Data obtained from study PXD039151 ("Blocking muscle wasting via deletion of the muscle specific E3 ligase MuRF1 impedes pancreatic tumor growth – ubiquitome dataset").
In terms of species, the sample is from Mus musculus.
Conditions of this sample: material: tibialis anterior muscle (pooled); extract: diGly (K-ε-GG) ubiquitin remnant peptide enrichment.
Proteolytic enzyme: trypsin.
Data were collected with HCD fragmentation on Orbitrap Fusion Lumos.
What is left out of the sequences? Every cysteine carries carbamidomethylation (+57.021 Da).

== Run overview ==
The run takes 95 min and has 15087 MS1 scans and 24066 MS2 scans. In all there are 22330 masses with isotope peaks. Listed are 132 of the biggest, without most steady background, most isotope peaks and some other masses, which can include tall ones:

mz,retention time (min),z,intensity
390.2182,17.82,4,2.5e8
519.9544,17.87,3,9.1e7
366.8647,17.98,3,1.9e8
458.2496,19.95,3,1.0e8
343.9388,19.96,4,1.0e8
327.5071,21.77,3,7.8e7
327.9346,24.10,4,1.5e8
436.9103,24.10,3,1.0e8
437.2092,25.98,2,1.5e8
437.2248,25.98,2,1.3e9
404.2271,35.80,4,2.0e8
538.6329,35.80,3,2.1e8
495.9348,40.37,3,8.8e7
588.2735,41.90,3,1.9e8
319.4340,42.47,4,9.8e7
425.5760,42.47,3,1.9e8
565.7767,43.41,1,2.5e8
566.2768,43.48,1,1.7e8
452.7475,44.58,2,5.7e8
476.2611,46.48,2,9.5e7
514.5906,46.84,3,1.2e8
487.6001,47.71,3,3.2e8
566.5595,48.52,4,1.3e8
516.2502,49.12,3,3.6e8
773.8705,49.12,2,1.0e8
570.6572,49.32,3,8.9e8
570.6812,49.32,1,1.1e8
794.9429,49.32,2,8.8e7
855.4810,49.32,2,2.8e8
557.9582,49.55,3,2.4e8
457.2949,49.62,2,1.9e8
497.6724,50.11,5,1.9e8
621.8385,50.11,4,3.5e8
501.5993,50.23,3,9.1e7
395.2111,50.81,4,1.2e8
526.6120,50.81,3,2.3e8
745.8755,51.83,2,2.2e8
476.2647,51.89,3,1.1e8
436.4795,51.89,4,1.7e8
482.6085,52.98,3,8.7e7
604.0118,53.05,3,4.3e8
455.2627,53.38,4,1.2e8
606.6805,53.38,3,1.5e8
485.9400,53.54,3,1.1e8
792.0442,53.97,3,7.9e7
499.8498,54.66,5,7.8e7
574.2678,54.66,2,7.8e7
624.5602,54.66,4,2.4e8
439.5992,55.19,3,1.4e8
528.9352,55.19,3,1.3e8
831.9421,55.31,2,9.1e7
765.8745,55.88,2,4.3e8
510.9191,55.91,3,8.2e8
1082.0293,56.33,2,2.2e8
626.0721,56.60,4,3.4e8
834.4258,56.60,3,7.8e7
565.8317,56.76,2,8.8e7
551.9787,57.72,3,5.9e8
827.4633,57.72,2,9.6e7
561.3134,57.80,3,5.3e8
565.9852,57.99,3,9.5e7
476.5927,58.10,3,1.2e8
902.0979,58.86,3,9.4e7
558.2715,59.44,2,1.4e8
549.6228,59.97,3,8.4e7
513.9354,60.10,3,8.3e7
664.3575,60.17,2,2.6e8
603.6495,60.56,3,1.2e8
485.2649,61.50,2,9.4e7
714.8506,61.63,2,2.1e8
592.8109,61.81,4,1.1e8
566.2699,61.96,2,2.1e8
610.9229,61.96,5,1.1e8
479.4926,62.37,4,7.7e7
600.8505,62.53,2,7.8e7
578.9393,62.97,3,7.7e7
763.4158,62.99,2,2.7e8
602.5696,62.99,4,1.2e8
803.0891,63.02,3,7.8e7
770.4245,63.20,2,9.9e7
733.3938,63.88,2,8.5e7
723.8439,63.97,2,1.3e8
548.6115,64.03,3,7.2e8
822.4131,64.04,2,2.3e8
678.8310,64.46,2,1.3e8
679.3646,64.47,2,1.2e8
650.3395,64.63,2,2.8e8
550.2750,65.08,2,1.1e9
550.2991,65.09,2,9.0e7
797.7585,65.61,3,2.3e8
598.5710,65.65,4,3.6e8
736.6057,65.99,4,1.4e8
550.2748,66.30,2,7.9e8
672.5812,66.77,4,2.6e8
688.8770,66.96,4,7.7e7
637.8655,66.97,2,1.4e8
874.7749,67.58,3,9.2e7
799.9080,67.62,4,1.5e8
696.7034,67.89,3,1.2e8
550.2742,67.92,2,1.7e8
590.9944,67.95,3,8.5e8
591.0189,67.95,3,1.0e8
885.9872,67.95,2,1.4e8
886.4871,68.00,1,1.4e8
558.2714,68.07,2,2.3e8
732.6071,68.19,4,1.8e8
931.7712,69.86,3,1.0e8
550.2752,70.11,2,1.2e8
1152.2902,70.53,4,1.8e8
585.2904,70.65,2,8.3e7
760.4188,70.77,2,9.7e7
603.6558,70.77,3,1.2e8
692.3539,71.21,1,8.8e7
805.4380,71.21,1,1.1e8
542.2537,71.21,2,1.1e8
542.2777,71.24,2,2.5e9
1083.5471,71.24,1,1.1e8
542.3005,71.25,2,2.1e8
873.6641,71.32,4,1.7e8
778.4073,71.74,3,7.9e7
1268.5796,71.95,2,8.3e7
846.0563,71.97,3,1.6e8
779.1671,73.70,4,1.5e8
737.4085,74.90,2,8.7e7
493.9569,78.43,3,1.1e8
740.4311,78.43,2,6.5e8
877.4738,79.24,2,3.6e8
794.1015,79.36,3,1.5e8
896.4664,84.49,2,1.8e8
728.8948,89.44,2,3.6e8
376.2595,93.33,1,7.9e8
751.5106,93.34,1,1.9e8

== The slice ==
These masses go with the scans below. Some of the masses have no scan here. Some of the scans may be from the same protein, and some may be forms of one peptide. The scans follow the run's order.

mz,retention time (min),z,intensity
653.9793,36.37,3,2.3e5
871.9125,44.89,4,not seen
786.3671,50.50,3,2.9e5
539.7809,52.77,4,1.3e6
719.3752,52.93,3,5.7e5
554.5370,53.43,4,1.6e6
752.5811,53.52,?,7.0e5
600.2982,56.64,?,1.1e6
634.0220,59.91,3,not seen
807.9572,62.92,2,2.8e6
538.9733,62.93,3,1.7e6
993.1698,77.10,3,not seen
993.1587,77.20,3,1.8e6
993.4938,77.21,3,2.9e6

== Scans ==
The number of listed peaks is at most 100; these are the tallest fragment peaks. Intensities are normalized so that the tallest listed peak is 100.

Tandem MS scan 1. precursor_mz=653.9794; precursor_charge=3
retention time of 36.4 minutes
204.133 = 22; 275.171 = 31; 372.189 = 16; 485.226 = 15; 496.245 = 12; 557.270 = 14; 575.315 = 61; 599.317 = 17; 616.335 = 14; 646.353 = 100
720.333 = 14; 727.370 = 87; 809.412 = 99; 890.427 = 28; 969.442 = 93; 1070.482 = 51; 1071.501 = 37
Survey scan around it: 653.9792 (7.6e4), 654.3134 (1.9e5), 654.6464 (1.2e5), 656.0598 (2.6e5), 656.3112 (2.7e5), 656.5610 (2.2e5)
Peak identities:
* 204.13 = y2 +GK
* 275.17 = y3 +A
* 575.32 = y6 +SNV
* 646.35 = y7 +A
* 809.41 = y8 +Y
* 969.44 = y9 +C
* 485.23 = y9(2+)
* 1070.48 = y10 +T
* 599.32 = b7
* 727.37 = b8 +Q
* 890.43 = b9 +Y
* 496.25 = b10(2+) +T
* 372.19 = internal-AKGD
Proposed sequence: VAKGDAGQYTCYASNVAGK
Estimated confidence: 99%
From: Titin (Ttn, A2ASS6)

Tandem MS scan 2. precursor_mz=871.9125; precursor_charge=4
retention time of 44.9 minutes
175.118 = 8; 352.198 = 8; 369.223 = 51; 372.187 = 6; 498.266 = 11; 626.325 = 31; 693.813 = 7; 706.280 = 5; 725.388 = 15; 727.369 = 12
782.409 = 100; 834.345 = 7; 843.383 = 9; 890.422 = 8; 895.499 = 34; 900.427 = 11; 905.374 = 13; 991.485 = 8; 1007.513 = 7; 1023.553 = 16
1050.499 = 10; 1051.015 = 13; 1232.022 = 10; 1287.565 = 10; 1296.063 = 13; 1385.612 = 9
Peak identities:
* 175.12 = y1 +R
* 369.22 = y3 +PP
* 498.27 = y4 +E
* 626.33 = y5 +Q
* 725.39 = y6 +V
* 782.41 = y7 +G
* 895.50 = y8 +L
* 1023.55 = y9 +Q
* 900.43 = y17(2+)
* 1050.50 = y20(2+) +SNV
* 727.37 = b8
* 890.42 = b9 +Y
* 991.49 = b10 +T
* 1385.61 = b13 +CYA
* 843.38 = b16(2+) +SNV
* 352.20 = y3-NH3
* 372.19 = internal-AKGD
Proposed sequence: VAKGDAGQYTCYASNVAGKDSCSAQLGVQEPPR
Estimated confidence: 90%
From: Titin (Ttn, A2ASS6)

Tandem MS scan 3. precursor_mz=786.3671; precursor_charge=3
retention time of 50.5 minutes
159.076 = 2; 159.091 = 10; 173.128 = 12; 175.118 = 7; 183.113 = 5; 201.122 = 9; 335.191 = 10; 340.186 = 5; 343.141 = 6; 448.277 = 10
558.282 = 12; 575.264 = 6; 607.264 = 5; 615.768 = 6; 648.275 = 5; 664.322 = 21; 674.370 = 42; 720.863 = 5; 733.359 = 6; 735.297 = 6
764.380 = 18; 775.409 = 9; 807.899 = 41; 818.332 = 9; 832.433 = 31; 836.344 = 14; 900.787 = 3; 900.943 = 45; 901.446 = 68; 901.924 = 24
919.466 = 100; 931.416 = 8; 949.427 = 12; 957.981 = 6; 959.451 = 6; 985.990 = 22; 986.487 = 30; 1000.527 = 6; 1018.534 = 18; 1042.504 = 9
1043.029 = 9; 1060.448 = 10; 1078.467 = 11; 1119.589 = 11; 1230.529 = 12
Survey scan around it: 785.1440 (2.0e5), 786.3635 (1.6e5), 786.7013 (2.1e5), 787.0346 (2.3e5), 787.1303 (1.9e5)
Peak identities:
* 335.19 = y3 +STK
* 448.28 = y4 +L
* 674.37 = y6 +PE
* 775.41 = y7 +T
* 832.43 = y8 +G
* 919.47 = y9 +S
* 1018.53 = y10 +V
* 1119.59 = y11 +T
* 201.12 = b2 +VT
* 575.26 = b6
* 735.30 = b7 +C
* 836.34 = b8 +T
* 949.43 = b9 +L
* 1078.47 = b10 +E
* 901.45 = y9-H2O
* 1000.53 = y10-H2O
* 183.11 = b2-H2O
* 818.33 = b8-H2O
* 931.42 = b9-H2O
* 1060.45 = b10-H2O
* 173.13 = a2
* 159.08 = internal-TG
* 340.19 = internal-PEL
Proposed sequence: VTTGDTCTLECTVSGTPELSTK
Estimated confidence: 99%
From: Titin (Ttn, A2ASS6)

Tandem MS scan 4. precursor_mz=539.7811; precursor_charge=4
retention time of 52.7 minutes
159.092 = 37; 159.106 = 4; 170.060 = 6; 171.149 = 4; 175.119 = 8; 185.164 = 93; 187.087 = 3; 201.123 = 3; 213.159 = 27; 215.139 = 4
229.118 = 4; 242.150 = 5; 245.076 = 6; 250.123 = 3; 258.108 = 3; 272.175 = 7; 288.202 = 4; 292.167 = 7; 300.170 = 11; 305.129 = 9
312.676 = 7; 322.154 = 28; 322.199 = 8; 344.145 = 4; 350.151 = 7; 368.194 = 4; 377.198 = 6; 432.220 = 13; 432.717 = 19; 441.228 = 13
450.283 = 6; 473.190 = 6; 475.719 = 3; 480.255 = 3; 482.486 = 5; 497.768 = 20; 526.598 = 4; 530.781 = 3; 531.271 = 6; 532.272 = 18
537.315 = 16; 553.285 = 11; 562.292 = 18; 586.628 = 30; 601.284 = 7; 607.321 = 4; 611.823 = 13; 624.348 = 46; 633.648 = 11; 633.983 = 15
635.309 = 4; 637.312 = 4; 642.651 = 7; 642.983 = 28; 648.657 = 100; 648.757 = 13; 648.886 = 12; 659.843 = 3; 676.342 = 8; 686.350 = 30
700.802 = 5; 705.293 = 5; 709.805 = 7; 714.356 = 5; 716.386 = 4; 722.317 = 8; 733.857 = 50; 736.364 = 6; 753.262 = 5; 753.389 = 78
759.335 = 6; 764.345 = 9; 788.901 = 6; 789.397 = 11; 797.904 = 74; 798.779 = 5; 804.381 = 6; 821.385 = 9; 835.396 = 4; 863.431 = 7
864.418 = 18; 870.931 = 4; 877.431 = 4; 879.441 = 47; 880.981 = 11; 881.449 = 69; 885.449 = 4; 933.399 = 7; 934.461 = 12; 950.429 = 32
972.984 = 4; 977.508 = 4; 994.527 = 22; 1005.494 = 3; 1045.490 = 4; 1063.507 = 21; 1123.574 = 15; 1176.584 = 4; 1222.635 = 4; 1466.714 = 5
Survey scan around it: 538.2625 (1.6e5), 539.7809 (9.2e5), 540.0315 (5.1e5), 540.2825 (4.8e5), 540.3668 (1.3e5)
Peak identities:
* 175.12 = y1 +R
* 450.28 = y3 +KF
* 537.32 = y4 +S
* 624.35 = y5 +S
* 312.68 = y5(2+)
* 753.39 = y6 +E
* 377.20 = y6(2+)
* 881.45 = y7 +Q
* 441.23 = y7(2+)
* 994.53 = y8 +I
* 497.77 = y8(2+)
* 1123.57 = y9 +E
* 1222.64 = y10 +V
* 611.82 = y10(2+)
* 676.34 = y11(2+) +E
* 1466.71 = y12 +D
* 733.86 = y12(2+)
* 797.90 = y13(2+) +K
* 532.27 = y13(3+)
* 879.44 = y14(2+) +Y
* 586.63 = y14(3+)
* 648.66 = y15(3+) +W
* 686.35 = y16(3+) +L
* 213.16 = b2 +VL
* 934.46 = b7
* 607.32 = y5-NH3
* 736.36 = y6-NH3
* 368.19 = y6-H2O(2+)
* 863.43 = y7-H2O
* 864.42 = y7-NH3
* 432.22 = y7-H2O(2+)
* 432.72 = y7-NH3(2+)
* 977.51 = y8-NH3
* 553.29 = y9-H2O(2+)
* 788.90 = y13-H2O(2+)
* 789.40 = y13-NH3(2+)
* 870.93 = y14-NH3(2+)
* 185.16 = a2
* 201.12 = internal-EV-CO
* 229.12 = internal-EV
* 242.15 = internal-IQ
* 245.08 = internal-DE
* 258.11 = internal-QE
* 272.18 = internal-LW-CO
* 292.17 = internal-YK
* 300.17 = internal-LW
* 322.15 = internal-WY-CO
* 344.15 = internal-DEV
* 350.15 = internal-WY
* 473.19 = internal-DEVE
* 159.09 = immonium W
Proposed sequence: VLWYKDEVEIQESSKFR
Estimated confidence: 99%
From: Titin (Ttn, A2ASS6)

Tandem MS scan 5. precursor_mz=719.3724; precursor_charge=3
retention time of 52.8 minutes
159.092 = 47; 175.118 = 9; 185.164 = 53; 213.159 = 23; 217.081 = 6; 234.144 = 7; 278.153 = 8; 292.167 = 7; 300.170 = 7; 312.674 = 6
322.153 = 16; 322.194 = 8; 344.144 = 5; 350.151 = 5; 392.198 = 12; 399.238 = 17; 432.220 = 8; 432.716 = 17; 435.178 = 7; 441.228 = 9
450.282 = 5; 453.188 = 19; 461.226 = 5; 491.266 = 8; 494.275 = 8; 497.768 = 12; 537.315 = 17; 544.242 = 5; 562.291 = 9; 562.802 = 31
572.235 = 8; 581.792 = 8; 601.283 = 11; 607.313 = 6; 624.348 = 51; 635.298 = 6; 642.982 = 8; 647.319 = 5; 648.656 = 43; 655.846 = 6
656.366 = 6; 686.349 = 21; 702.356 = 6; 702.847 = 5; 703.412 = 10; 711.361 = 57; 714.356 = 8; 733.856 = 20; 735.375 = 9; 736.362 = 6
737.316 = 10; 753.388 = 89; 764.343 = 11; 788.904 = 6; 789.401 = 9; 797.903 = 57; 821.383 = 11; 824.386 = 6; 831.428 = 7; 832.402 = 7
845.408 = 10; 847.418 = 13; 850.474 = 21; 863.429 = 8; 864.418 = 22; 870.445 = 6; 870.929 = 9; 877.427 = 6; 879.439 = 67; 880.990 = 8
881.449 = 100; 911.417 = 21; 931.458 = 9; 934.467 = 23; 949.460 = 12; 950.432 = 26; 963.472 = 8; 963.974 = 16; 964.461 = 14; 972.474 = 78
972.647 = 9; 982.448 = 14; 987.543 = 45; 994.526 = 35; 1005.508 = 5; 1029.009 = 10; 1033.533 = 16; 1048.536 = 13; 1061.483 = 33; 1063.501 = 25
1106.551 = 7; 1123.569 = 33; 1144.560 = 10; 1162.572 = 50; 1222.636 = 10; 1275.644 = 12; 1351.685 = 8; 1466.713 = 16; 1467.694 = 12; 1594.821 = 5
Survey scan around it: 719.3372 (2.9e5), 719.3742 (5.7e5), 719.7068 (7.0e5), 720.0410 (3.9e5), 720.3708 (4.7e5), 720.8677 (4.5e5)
Same neutral mass as scan 4, at another charge and at about the same time. Recurring here: that scan's y9, y10, y12, y12(2+), y13(2+), y14(2+), y15(3+) and y16(3+).
Peak identities:
* 175.12 = y1 +R
* 450.28 = y3 +KF
* 537.32 = y4 +S
* 624.35 = y5 +S
* 312.67 = y5(2+)
* 753.39 = y6 +E
* 881.45 = y7 +Q
* 441.23 = y7(2+)
* 994.53 = y8 +I
* 497.77 = y8(2+)
* 1123.57 = y9 +E
* 562.29 = y9(2+)
* 1222.64 = y10 +V
* 1351.69 = y11 +E
* 1466.71 = y12 +D
* 733.86 = y12(2+)
* 1594.82 = y13 +K
* 797.90 = y13(2+)
* 879.44 = y14(2+) +Y
* 972.47 = y15(2+) +W
* 648.66 = y15(3+)
* 1029.01 = y16(2+) +L
* 686.35 = y16(3+)
* 213.16 = b2 +VL
* 399.24 = b3 +W
* 934.47 = b7
* 1033.53 = b8 +V
* 1162.57 = b9 +E
* 581.79 = b9(2+)
* 1275.64 = b10 +I
* 702.36 = b11(2+) +Q
* 607.31 = y5-NH3
* 735.38 = y6-H2O
* 736.36 = y6-NH3
* 863.43 = y7-H2O
* 864.42 = y7-NH3
* 432.22 = y7-H2O(2+)
* 432.72 = y7-NH3(2+)
* 1106.55 = y9-NH3
* 788.90 = y13-H2O(2+)
* 789.40 = y13-NH3(2+)
* 870.45 = y14-H2O(2+)
* 870.93 = y14-NH3(2+)
* 963.47 = y15-H2O(2+)
* 963.97 = y15-NH3(2+)
* 1144.56 = b9-H2O
* 845.41 = b14-NH3(2+)
* 185.16 = a2
* 217.08 = internal-ES
* 292.17 = internal-YK
* 300.17 = internal-LW
* 322.15 = internal-WY-CO
* 344.14 = internal-DEV
* 350.15 = internal-WY
* 159.09 = immonium W
Proposed sequence: VLWYKDEVEIQESSKFR
Estimated confidence: 99%
From: Titin (Ttn, A2ASS6)
Probably mixed in: EWHHFLVVNMK, charge 2, m/z 720.37; its peaks: y2 278.15, y3 392.20, b3 453.19, y4 491.27, y6 703.41, b5 737.32, b7 949.46, y8 987.54, b8 1048.54

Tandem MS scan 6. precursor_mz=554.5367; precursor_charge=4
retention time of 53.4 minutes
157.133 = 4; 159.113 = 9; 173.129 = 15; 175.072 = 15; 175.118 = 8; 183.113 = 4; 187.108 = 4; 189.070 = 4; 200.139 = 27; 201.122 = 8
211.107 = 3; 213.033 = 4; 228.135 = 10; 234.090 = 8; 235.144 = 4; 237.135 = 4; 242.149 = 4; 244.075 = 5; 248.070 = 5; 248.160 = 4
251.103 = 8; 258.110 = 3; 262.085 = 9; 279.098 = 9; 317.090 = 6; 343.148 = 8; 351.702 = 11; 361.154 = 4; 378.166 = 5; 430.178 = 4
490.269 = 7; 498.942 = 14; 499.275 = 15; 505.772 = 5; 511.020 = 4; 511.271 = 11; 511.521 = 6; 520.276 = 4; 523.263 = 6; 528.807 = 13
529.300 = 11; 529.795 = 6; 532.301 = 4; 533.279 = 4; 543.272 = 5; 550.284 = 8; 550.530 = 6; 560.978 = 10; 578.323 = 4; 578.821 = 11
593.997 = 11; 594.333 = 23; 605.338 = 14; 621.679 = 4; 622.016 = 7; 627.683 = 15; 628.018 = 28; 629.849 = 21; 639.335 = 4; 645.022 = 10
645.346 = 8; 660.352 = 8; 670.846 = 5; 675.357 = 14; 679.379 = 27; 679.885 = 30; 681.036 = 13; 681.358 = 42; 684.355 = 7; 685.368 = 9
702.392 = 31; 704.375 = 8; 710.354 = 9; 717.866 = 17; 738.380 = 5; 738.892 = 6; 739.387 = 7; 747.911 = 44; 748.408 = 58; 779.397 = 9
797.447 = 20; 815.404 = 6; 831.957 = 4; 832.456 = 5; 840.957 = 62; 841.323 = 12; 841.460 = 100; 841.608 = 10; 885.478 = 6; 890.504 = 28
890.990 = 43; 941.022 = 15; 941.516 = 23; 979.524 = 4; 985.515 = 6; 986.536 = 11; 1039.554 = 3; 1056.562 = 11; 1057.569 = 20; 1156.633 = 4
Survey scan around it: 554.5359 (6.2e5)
Peak identities:
* 175.12 = y1 +R
* 605.34 = y5
* 702.39 = y6 +P
* 351.70 = y6(2+)
* 629.85 = y11(2+)
* 679.38 = y12(2+) +V
* 747.91 = y13(2+) +H
* 498.94 = y13(3+)
* 797.45 = y14(2+) +V
* 840.96 = y15(2+) +S
* 560.98 = y15(3+)
* 890.50 = y16(2+) +V
* 594.00 = y16(3+)
* 941.02 = y17(2+) +T
* 627.68 = y17(3+)
* 681.04 = y18(3+) +C
* 511.02 = y18(4+)
* 175.07 = b2 +SS
* 490.27 = y4-H2O
* 685.37 = y6-NH3
* 739.39 = y13-NH3(2+)
* 831.96 = y15-H2O(2+)
* 832.46 = y15-NH3(2+)
* 317.09 = b3-H2O
* 550.28 = p-NH3(4+)
* 361.15 = internal-CTV
* 499.28 = y13(3+)+i
* 550.53 = p-NH3(4+)+i
* 594.33 = y16(3+)+i
* 628.02 = y17(3+)+i
* 679.89 = y12(2+)+i
* 748.41 = y13(2+)+i
* 841.46 = y15(2+)+i
* 941.52 = y17(2+)+i
Proposed sequence: SSCTVSVHVSDRVVPPSFVR
Estimated confidence: 99%
From: Titin (Ttn, A2ASS6)

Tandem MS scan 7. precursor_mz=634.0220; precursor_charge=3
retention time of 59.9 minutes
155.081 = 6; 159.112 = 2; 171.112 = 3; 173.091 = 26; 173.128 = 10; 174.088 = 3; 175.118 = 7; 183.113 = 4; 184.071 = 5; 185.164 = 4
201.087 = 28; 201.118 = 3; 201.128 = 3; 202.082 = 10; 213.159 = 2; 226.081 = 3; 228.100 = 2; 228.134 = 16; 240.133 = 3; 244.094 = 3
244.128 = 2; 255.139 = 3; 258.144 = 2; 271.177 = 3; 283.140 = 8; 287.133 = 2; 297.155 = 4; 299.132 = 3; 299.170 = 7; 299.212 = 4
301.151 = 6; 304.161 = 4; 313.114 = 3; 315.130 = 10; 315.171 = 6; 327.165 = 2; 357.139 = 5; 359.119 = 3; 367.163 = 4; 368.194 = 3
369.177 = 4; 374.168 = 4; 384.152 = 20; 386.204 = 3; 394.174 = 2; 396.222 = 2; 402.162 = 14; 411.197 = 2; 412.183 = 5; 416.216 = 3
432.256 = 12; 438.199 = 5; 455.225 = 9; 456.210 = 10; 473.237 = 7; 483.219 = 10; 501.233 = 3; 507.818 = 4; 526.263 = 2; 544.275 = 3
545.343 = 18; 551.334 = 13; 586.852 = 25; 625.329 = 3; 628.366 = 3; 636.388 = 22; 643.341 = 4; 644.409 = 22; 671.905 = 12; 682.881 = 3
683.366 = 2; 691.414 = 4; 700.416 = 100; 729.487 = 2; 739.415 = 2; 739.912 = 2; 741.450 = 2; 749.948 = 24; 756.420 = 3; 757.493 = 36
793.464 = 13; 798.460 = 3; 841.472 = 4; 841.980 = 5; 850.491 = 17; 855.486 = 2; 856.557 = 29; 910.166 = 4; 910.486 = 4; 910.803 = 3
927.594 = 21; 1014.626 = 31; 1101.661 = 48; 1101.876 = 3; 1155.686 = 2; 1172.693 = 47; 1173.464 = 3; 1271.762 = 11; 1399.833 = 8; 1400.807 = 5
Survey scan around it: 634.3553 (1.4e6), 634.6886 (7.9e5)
Peak identities:
* 175.12 = y1 +R
* 304.16 = y2 +E
* 432.26 = y3 +K
* 545.34 = y4 +I
* 644.41 = y5 +V
* 757.49 = y6 +L
* 856.56 = y7 +V
* 927.59 = y8 +A
* 1014.63 = y9 +S
* 507.82 = y9(2+)
* 1101.66 = y10 +S
* 551.33 = y10(2+)
* 1172.69 = y11 +A
* 586.85 = y11(2+)
* 1271.76 = y12 +V
* 636.39 = y12(2+)
* 671.91 = y13(2+) +A
* 1399.83 = y14 +G
* 700.42 = y14(2+)
* 749.95 = y15(2+) +V
* 793.46 = y16(2+) +S
* 850.49 = y17(2+) +N
* 201.09 = b2 +AE
* 315.13 = b3 +N
* 402.16 = b4 +S
* 501.23 = b5 +V
* 1155.69 = y11-NH3
* 691.41 = y14-H2O(2+)
* 841.47 = y17-H2O(2+)
* 841.98 = y17-NH3(2+)
* 384.15 = b4-H2O
* 483.22 = b5-H2O
* 173.09 = a2
* 287.13 = a3
* 374.17 = a4
* 473.24 = a5
* 171.11 = internal-AV
* 174.09 = internal-NS-CO
* 184.07 = internal-NS-H2O
* 185.16 = internal-VL-CO
* 202.08 = internal-NS
* 213.16 = internal-VL
* 226.08 = internal-EN-H2O
* 228.13 = internal-VGA
* 240.13 = internal-KE-H2O
* 244.09 = internal-EN
* 244.13 = internal-SVG
* 258.14 = internal-KE
* 283.14 = internal-NSV-H2O
* 299.17 = internal-GAVA
* 301.15 = internal-NSV
Proposed sequence: AENSVGAVASSAVLVIKER
Estimated confidence: 99%
From: Titin (Ttn, A2ASS6)

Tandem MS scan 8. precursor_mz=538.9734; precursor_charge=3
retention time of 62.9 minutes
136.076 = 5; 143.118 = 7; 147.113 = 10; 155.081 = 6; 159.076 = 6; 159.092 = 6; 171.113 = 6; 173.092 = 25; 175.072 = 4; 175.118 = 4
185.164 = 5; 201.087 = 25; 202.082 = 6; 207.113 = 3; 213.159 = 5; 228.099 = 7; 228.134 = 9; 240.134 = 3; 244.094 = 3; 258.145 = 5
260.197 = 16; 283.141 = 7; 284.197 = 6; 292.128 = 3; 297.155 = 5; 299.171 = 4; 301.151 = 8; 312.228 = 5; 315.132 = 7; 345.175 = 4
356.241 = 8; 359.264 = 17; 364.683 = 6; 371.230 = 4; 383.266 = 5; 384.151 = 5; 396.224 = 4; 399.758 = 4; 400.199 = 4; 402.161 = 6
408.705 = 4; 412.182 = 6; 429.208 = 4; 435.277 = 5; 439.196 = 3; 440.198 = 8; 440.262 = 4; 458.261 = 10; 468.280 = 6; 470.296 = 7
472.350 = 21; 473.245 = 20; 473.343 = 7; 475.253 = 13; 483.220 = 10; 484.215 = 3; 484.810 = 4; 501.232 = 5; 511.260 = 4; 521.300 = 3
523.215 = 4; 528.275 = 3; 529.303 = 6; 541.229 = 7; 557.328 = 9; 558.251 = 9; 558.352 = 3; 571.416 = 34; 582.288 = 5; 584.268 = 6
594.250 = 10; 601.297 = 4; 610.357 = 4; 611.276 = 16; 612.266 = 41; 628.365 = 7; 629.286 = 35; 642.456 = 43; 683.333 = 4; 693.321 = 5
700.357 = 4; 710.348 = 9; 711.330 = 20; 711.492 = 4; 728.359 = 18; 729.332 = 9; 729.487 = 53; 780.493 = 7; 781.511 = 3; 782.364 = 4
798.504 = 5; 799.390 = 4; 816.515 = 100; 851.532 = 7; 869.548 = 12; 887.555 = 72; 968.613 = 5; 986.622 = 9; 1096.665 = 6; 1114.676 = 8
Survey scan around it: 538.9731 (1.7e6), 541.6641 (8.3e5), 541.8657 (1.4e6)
Compared with scan 7, the neutral mass is about 285.15 Da lighter. Recurring here: that scan's b2, b3, b4 and b5. Shifted by that mass: that scan's y3 to 147.11 (y1 here), y4 to 260.20 (y2 here), y5 to 359.26 (y3 here), y6 to 472.35 (y4 here), y7 to 571.42 (y5 here).
Peak identities:
* 147.11 = y1 +K
* 260.20 = y2 +I
* 359.26 = y3 +V
* 472.35 = y4 +L
* 571.42 = y5 +V
* 642.46 = y6 +A
* 729.49 = y7 +S
* 816.52 = y8 +S
* 887.56 = y9 +A
* 986.62 = y10 +V
* 1114.68 = y12 +GA
* 201.09 = b2 +AE
* 315.13 = b3 +N
* 402.16 = b4 +S
* 501.23 = b5 +V
* 558.25 = b6 +G
* 629.29 = b7 +A
* 728.36 = b8 +V
* 799.39 = b9 +A
* 356.24 = y7-H2O(2+)
* 798.50 = y8-H2O
* 399.76 = y8-H2O(2+)
* 869.55 = y9-H2O
* 435.28 = y9-H2O(2+)
* 968.61 = y10-H2O
* 484.81 = y10-H2O(2+)
* 1096.67 = y12-H2O
* 384.15 = b4-H2O
* 483.22 = b5-H2O
* 541.23 = b6-NH3
* 611.28 = b7-H2O
* 612.27 = b7-NH3
* 710.35 = b8-H2O
* 711.33 = b8-NH3
* 782.36 = b9-NH3
* 173.09 = a2
* 601.30 = a7
* 700.36 = a8
* 143.12 = internal-AV-CO
* 159.08 = internal-AS
* 171.11 = internal-AV
* 175.07 = internal-SS
* 185.16 = internal-VL-CO
* 202.08 = internal-NS
* 213.16 = internal-VL
* 228.13 = internal-VGA
* 240.13 = internal-VAS-H2O
* 244.09 = internal-EN
* 258.15 = internal-VAS
* 283.14 = internal-NSV-H2O
* 284.20 = internal-AVL
* 299.17 = internal-GAVA
* 301.15 = internal-NSV
* 312.23 = internal-VLV
* 345.18 = internal-VASS
* 371.23 = internal-SAVL
* 383.27 = internal-AVLV
Proposed sequence: AENSVGAVASSAVLVIK
Estimated confidence: 99%
From: Titin (Ttn, A2ASS6)

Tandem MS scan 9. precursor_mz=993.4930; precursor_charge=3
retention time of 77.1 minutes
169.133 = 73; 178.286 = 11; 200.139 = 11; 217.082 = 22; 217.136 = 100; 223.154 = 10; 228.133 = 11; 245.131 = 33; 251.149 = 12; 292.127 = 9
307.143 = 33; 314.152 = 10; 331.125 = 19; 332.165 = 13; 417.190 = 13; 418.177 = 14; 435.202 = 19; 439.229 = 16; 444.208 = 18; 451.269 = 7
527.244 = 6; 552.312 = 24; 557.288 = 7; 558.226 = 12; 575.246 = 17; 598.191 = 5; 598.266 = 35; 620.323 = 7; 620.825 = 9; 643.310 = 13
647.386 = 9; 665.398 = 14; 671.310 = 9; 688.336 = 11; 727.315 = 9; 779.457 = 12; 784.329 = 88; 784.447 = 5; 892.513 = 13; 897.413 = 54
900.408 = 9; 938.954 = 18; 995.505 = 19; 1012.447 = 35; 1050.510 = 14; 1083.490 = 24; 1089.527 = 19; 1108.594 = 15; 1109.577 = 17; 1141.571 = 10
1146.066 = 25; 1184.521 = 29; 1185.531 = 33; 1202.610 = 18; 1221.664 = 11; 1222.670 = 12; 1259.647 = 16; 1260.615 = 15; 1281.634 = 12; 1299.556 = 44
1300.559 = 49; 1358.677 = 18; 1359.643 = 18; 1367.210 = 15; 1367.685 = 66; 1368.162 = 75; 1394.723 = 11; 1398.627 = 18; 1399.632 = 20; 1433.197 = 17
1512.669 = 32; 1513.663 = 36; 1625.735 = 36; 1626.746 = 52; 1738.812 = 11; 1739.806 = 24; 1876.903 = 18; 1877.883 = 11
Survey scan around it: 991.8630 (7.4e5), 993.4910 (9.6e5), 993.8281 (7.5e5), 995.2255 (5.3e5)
Peak identities:
* 307.14 = y2 +CK
* 435.20 = y3 +Q
* 598.27 = y4 +Y
* 727.32 = y5 +E
* 784.33 = y6 +G
* 897.41 = y7 +I
* 1012.45 = y8 +D
* 1083.49 = y9 +A
* 1184.52 = y10 +T
* 1299.56 = y11 +D
* 1398.63 = y12 +V
* 1513.66 = y13 +N(deam)
* 1626.75 = y14 +L
* 1739.81 = y15 +I
* 1876.90 = y16 +H
* 938.95 = y16(2+)
* 1089.53 = y19(2+) +TSI
* 1146.07 = y20(2+) +L
* 1202.61 = y21(2+) +L
* 1259.65 = y22(2+) +N
* 1367.69 = y24(2+) +SE
* 1433.20 = y25(2+) +M
* 245.13 = b2 +IM
* 332.17 = b3 +S
* 575.25 = b5 +EN
* 688.34 = b6 +L
* 620.32 = b11(2+)
* 417.19 = y3-H2O
* 418.18 = y3-NH3
* 1358.68 = y24-H2O(2+)
* 314.15 = b3-H2O
* 558.23 = b5-NH3
* 671.31 = b6-NH3
* 217.14 = a2
* 200.14 = internal-NL-CO
* 217.08 = internal-SE
* 223.15 = internal-IH-CO
* 228.13 = internal-NL
* 251.15 = internal-IH
* 331.13 = internal-SEN
* 439.23 = internal-TSIH
* 444.21 = internal-SENL
* 451.27 = internal-SIHI
* 620.83 = b11(2+)+i
* 1185.53 = y10+i
* 1300.56 = y11+i
* 1399.63 = y12+i
Proposed sequence: IMSENLLTSIHILN(deam)VDTADIGEYQCK
Estimated confidence: 85%
From: Titin (Ttn, A2ASS6)

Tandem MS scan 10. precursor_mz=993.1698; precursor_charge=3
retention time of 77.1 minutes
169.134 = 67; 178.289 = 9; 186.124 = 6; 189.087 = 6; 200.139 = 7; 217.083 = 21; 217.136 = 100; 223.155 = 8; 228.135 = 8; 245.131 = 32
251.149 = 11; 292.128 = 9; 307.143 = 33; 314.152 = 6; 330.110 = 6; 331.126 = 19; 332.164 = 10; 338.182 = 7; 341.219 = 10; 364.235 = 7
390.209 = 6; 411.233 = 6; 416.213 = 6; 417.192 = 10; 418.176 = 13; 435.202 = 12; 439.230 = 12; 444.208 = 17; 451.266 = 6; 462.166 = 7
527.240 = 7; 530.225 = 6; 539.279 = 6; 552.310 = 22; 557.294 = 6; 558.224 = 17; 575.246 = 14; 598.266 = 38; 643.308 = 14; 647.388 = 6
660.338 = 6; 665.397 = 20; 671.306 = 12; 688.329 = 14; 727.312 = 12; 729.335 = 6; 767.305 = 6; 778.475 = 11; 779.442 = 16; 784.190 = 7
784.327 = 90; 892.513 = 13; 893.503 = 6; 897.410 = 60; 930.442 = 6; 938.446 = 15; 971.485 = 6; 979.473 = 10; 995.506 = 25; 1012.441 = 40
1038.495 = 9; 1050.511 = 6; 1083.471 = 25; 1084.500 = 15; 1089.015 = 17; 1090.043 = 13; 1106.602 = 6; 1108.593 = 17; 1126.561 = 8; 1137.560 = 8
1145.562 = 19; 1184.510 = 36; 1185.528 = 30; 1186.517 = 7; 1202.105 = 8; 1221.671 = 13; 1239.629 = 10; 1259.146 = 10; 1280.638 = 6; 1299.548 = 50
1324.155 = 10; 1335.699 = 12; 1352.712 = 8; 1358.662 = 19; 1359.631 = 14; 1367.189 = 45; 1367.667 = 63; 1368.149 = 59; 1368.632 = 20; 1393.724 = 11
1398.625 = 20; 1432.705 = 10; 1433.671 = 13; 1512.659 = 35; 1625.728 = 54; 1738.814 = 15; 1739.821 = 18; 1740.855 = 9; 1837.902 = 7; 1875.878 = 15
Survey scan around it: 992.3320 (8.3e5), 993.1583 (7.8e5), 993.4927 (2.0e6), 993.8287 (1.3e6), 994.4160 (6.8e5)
Against scan 9, this peptide measures about 0.97 Da lighter. The peaks in common include scan 9's y5, y6, y7, y8, y9, y10, y11 and y12. Moved by the same mass, divided by the ion's charge: that scan's y15 to 1738.81, y20(2+) to 1145.56, y21(2+) to 1202.11, y22(2+) to 1259.15, y24(2+) to 1367.19.
Peak identities:
* 307.14 = y2 +CK
* 435.20 = y3 +Q
* 598.27 = y4 +Y
* 727.31 = y5 +E
* 784.33 = y6 +G
* 897.41 = y7 +I
* 1012.44 = y8 +D
* 1083.47 = y9 +A
* 1184.51 = y10 +T
* 1299.55 = y11 +D
* 1398.63 = y12 +V
* 1512.66 = y13 +N
* 1625.73 = y14 +L
* 1738.81 = y15 +I
* 1875.88 = y16 +H
* 938.45 = y16(2+)
* 1038.50 = y18(2+) +SI
* 1089.02 = y19(2+) +T
* 1145.56 = y20(2+) +L
* 1202.11 = y21(2+) +L
* 1259.15 = y22(2+) +N
* 1367.19 = y24(2+) +SE
* 1432.71 = y25(2+) +M
* 245.13 = b2 +IM
* 332.16 = b3 +S
* 575.25 = b5 +EN
* 688.33 = b6 +L
* 1239.63 = b11
* 1352.71 = b12 +I
* 417.19 = y3-H2O
* 418.18 = y3-NH3
* 767.31 = y6-NH3
* 1358.66 = y24-NH3(2+)
* 314.15 = b3-H2O
* 558.22 = b5-NH3
* 671.31 = b6-NH3
* 971.49 = b9-H2O
* 1335.70 = b12-NH3
* 217.14 = a2
* 660.34 = a6
* 189.09 = internal-TS
* 200.14 = internal-NL-CO
* 217.08 = internal-SE
* 223.16 = internal-IH-CO
* 228.14 = internal-NL
* 251.15 = internal-IH
* 292.13 = internal-YQ
* 331.13 = internal-SEN
* 338.18 = internal-SIH
* 341.22 = internal-NLL
* 364.24 = internal-IHI
* 439.23 = internal-TSIH
* 444.21 = internal-SENL
* 451.27 = internal-SIHI
* 462.17 = internal-MSEN
* 1739.82 = y15+i
Proposed sequence: IMSENLLTSIHILNVDTADIGEYQCK
Estimated confidence: 90%
From: Titin (Ttn, A2ASS6)

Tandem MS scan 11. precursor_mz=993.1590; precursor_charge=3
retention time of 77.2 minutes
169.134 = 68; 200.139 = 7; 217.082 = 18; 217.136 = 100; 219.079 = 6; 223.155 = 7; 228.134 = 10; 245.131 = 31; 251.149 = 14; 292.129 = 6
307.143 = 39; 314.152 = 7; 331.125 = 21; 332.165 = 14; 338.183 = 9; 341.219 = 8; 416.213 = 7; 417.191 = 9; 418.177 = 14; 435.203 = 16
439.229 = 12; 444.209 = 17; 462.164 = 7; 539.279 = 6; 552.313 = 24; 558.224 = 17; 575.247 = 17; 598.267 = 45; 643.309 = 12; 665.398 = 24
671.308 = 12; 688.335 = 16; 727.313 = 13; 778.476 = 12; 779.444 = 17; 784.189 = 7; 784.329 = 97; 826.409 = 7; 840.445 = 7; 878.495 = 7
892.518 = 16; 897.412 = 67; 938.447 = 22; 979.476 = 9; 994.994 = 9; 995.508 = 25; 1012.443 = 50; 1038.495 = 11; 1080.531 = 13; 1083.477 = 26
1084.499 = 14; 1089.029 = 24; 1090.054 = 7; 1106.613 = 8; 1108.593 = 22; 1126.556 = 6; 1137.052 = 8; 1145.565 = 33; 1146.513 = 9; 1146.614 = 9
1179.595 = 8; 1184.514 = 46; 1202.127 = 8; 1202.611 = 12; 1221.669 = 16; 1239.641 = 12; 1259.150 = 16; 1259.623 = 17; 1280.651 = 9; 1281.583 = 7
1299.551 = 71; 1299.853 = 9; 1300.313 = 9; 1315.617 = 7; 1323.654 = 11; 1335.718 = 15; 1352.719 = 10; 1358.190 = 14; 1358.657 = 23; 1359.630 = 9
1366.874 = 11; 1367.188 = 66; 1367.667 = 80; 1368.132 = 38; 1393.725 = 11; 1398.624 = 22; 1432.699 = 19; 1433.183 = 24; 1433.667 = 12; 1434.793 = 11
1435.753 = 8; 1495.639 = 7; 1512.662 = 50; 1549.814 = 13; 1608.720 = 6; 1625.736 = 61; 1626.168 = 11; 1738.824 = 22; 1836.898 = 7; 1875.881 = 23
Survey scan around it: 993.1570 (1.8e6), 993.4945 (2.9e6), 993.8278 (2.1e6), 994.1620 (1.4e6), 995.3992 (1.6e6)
The same precursor as scan 10 and at about the same time. The peaks in common include scan 10's y16(2+), y18(2+), y19(2+), y20(2+), y21(2+), y22(2+), y24(2+) and y25(2+).
Peak identities:
* 307.14 = y2 +CK
* 435.20 = y3 +Q
* 598.27 = y4 +Y
* 727.31 = y5 +E
* 784.33 = y6 +G
* 897.41 = y7 +I
* 1012.44 = y8 +D
* 1083.48 = y9 +A
* 1184.51 = y10 +T
* 1299.55 = y11 +D
* 1398.62 = y12 +V
* 1512.66 = y13 +N
* 1625.74 = y14 +L
* 1738.82 = y15 +I
* 1875.88 = y16 +H
* 938.45 = y16(2+)
* 994.99 = y17(2+) +I
* 1038.50 = y18(2+) +S
* 1089.03 = y19(2+) +T
* 1145.57 = y20(2+) +L
* 1202.13 = y21(2+) +L
* 1259.15 = y22(2+) +N
* 1323.65 = y23(2+) +E
* 1367.19 = y24(2+) +S
* 1432.70 = y25(2+) +M
* 245.13 = b2 +IM
* 332.17 = b3 +S
* 575.25 = b5 +EN
* 688.34 = b6 +L
* 1239.64 = b11
* 1352.72 = b12 +I
* 417.19 = y3-H2O
* 418.18 = y3-NH3
* 1495.64 = y13-NH3
* 1608.72 = y14-NH3
* 1080.53 = y19-NH3(2+)
* 1137.05 = y20-NH3(2+)
* 1358.19 = y24-H2O(2+)
* 1358.66 = y24-NH3(2+)
* 314.15 = b3-H2O
* 558.22 = b5-NH3
* 671.31 = b6-NH3
* 1335.72 = b12-NH3
* 217.14 = a2
* 200.14 = internal-NL-CO
* 217.08 = internal-SE
* 219.08 = internal-MS
* 223.16 = internal-IH-CO
* 228.13 = internal-NL
* 251.15 = internal-IH
* 292.13 = internal-YQ
* 331.13 = internal-SEN
* 338.18 = internal-SIH
* 341.22 = internal-NLL
* 439.23 = internal-TSIH
* 444.21 = internal-SENL
* 462.16 = internal-MSEN
Proposed sequence: IMSENLLTSIHILNVDTADIGEYQCK
Estimated confidence: 99%
From: Titin (Ttn, A2ASS6)

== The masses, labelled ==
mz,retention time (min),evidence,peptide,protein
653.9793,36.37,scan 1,VAKGDAGQYTCYASNVAGK,Ttn
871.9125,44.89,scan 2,VAKGDAGQYTCYASNVAGKDSCSAQLGVQEPPR,Ttn
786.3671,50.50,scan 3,VTTGDTCTLECTVSGTPELSTK,Ttn
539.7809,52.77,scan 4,VLWYKDEVEIQESSKFR,Ttn
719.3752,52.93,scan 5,VLWYKDEVEIQESSKFR,Ttn
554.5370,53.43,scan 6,SSCTVSVHVSDRVVPPSFVR,Ttn
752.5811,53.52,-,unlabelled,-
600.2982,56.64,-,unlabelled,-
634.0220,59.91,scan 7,AENSVGAVASSAVLVIKER,Ttn
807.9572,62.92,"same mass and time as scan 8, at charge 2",AENSVGAVASSAVLVIK,Ttn
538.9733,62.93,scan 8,AENSVGAVASSAVLVIK,Ttn
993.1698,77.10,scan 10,IMSENLLTSIHILNVDTADIGEYQCK,Ttn
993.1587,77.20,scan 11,IMSENLLTSIHILNVDTADIGEYQCK,Ttn
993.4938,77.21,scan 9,IMSENLLTSIHILN(deam)VDTADIGEYQCK,Ttn

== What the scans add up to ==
- Scans 1, 2, 3, 4, 5, 6, 7, 8, 9, 10 and 11: 8 peptides of Titin (Ttn, A2ASS6). These scans cover residues 7614-7633, 7982-8000, 8162-8194, 8225-8241, 8335-8360 and 8485-8506 of its 35213 residues.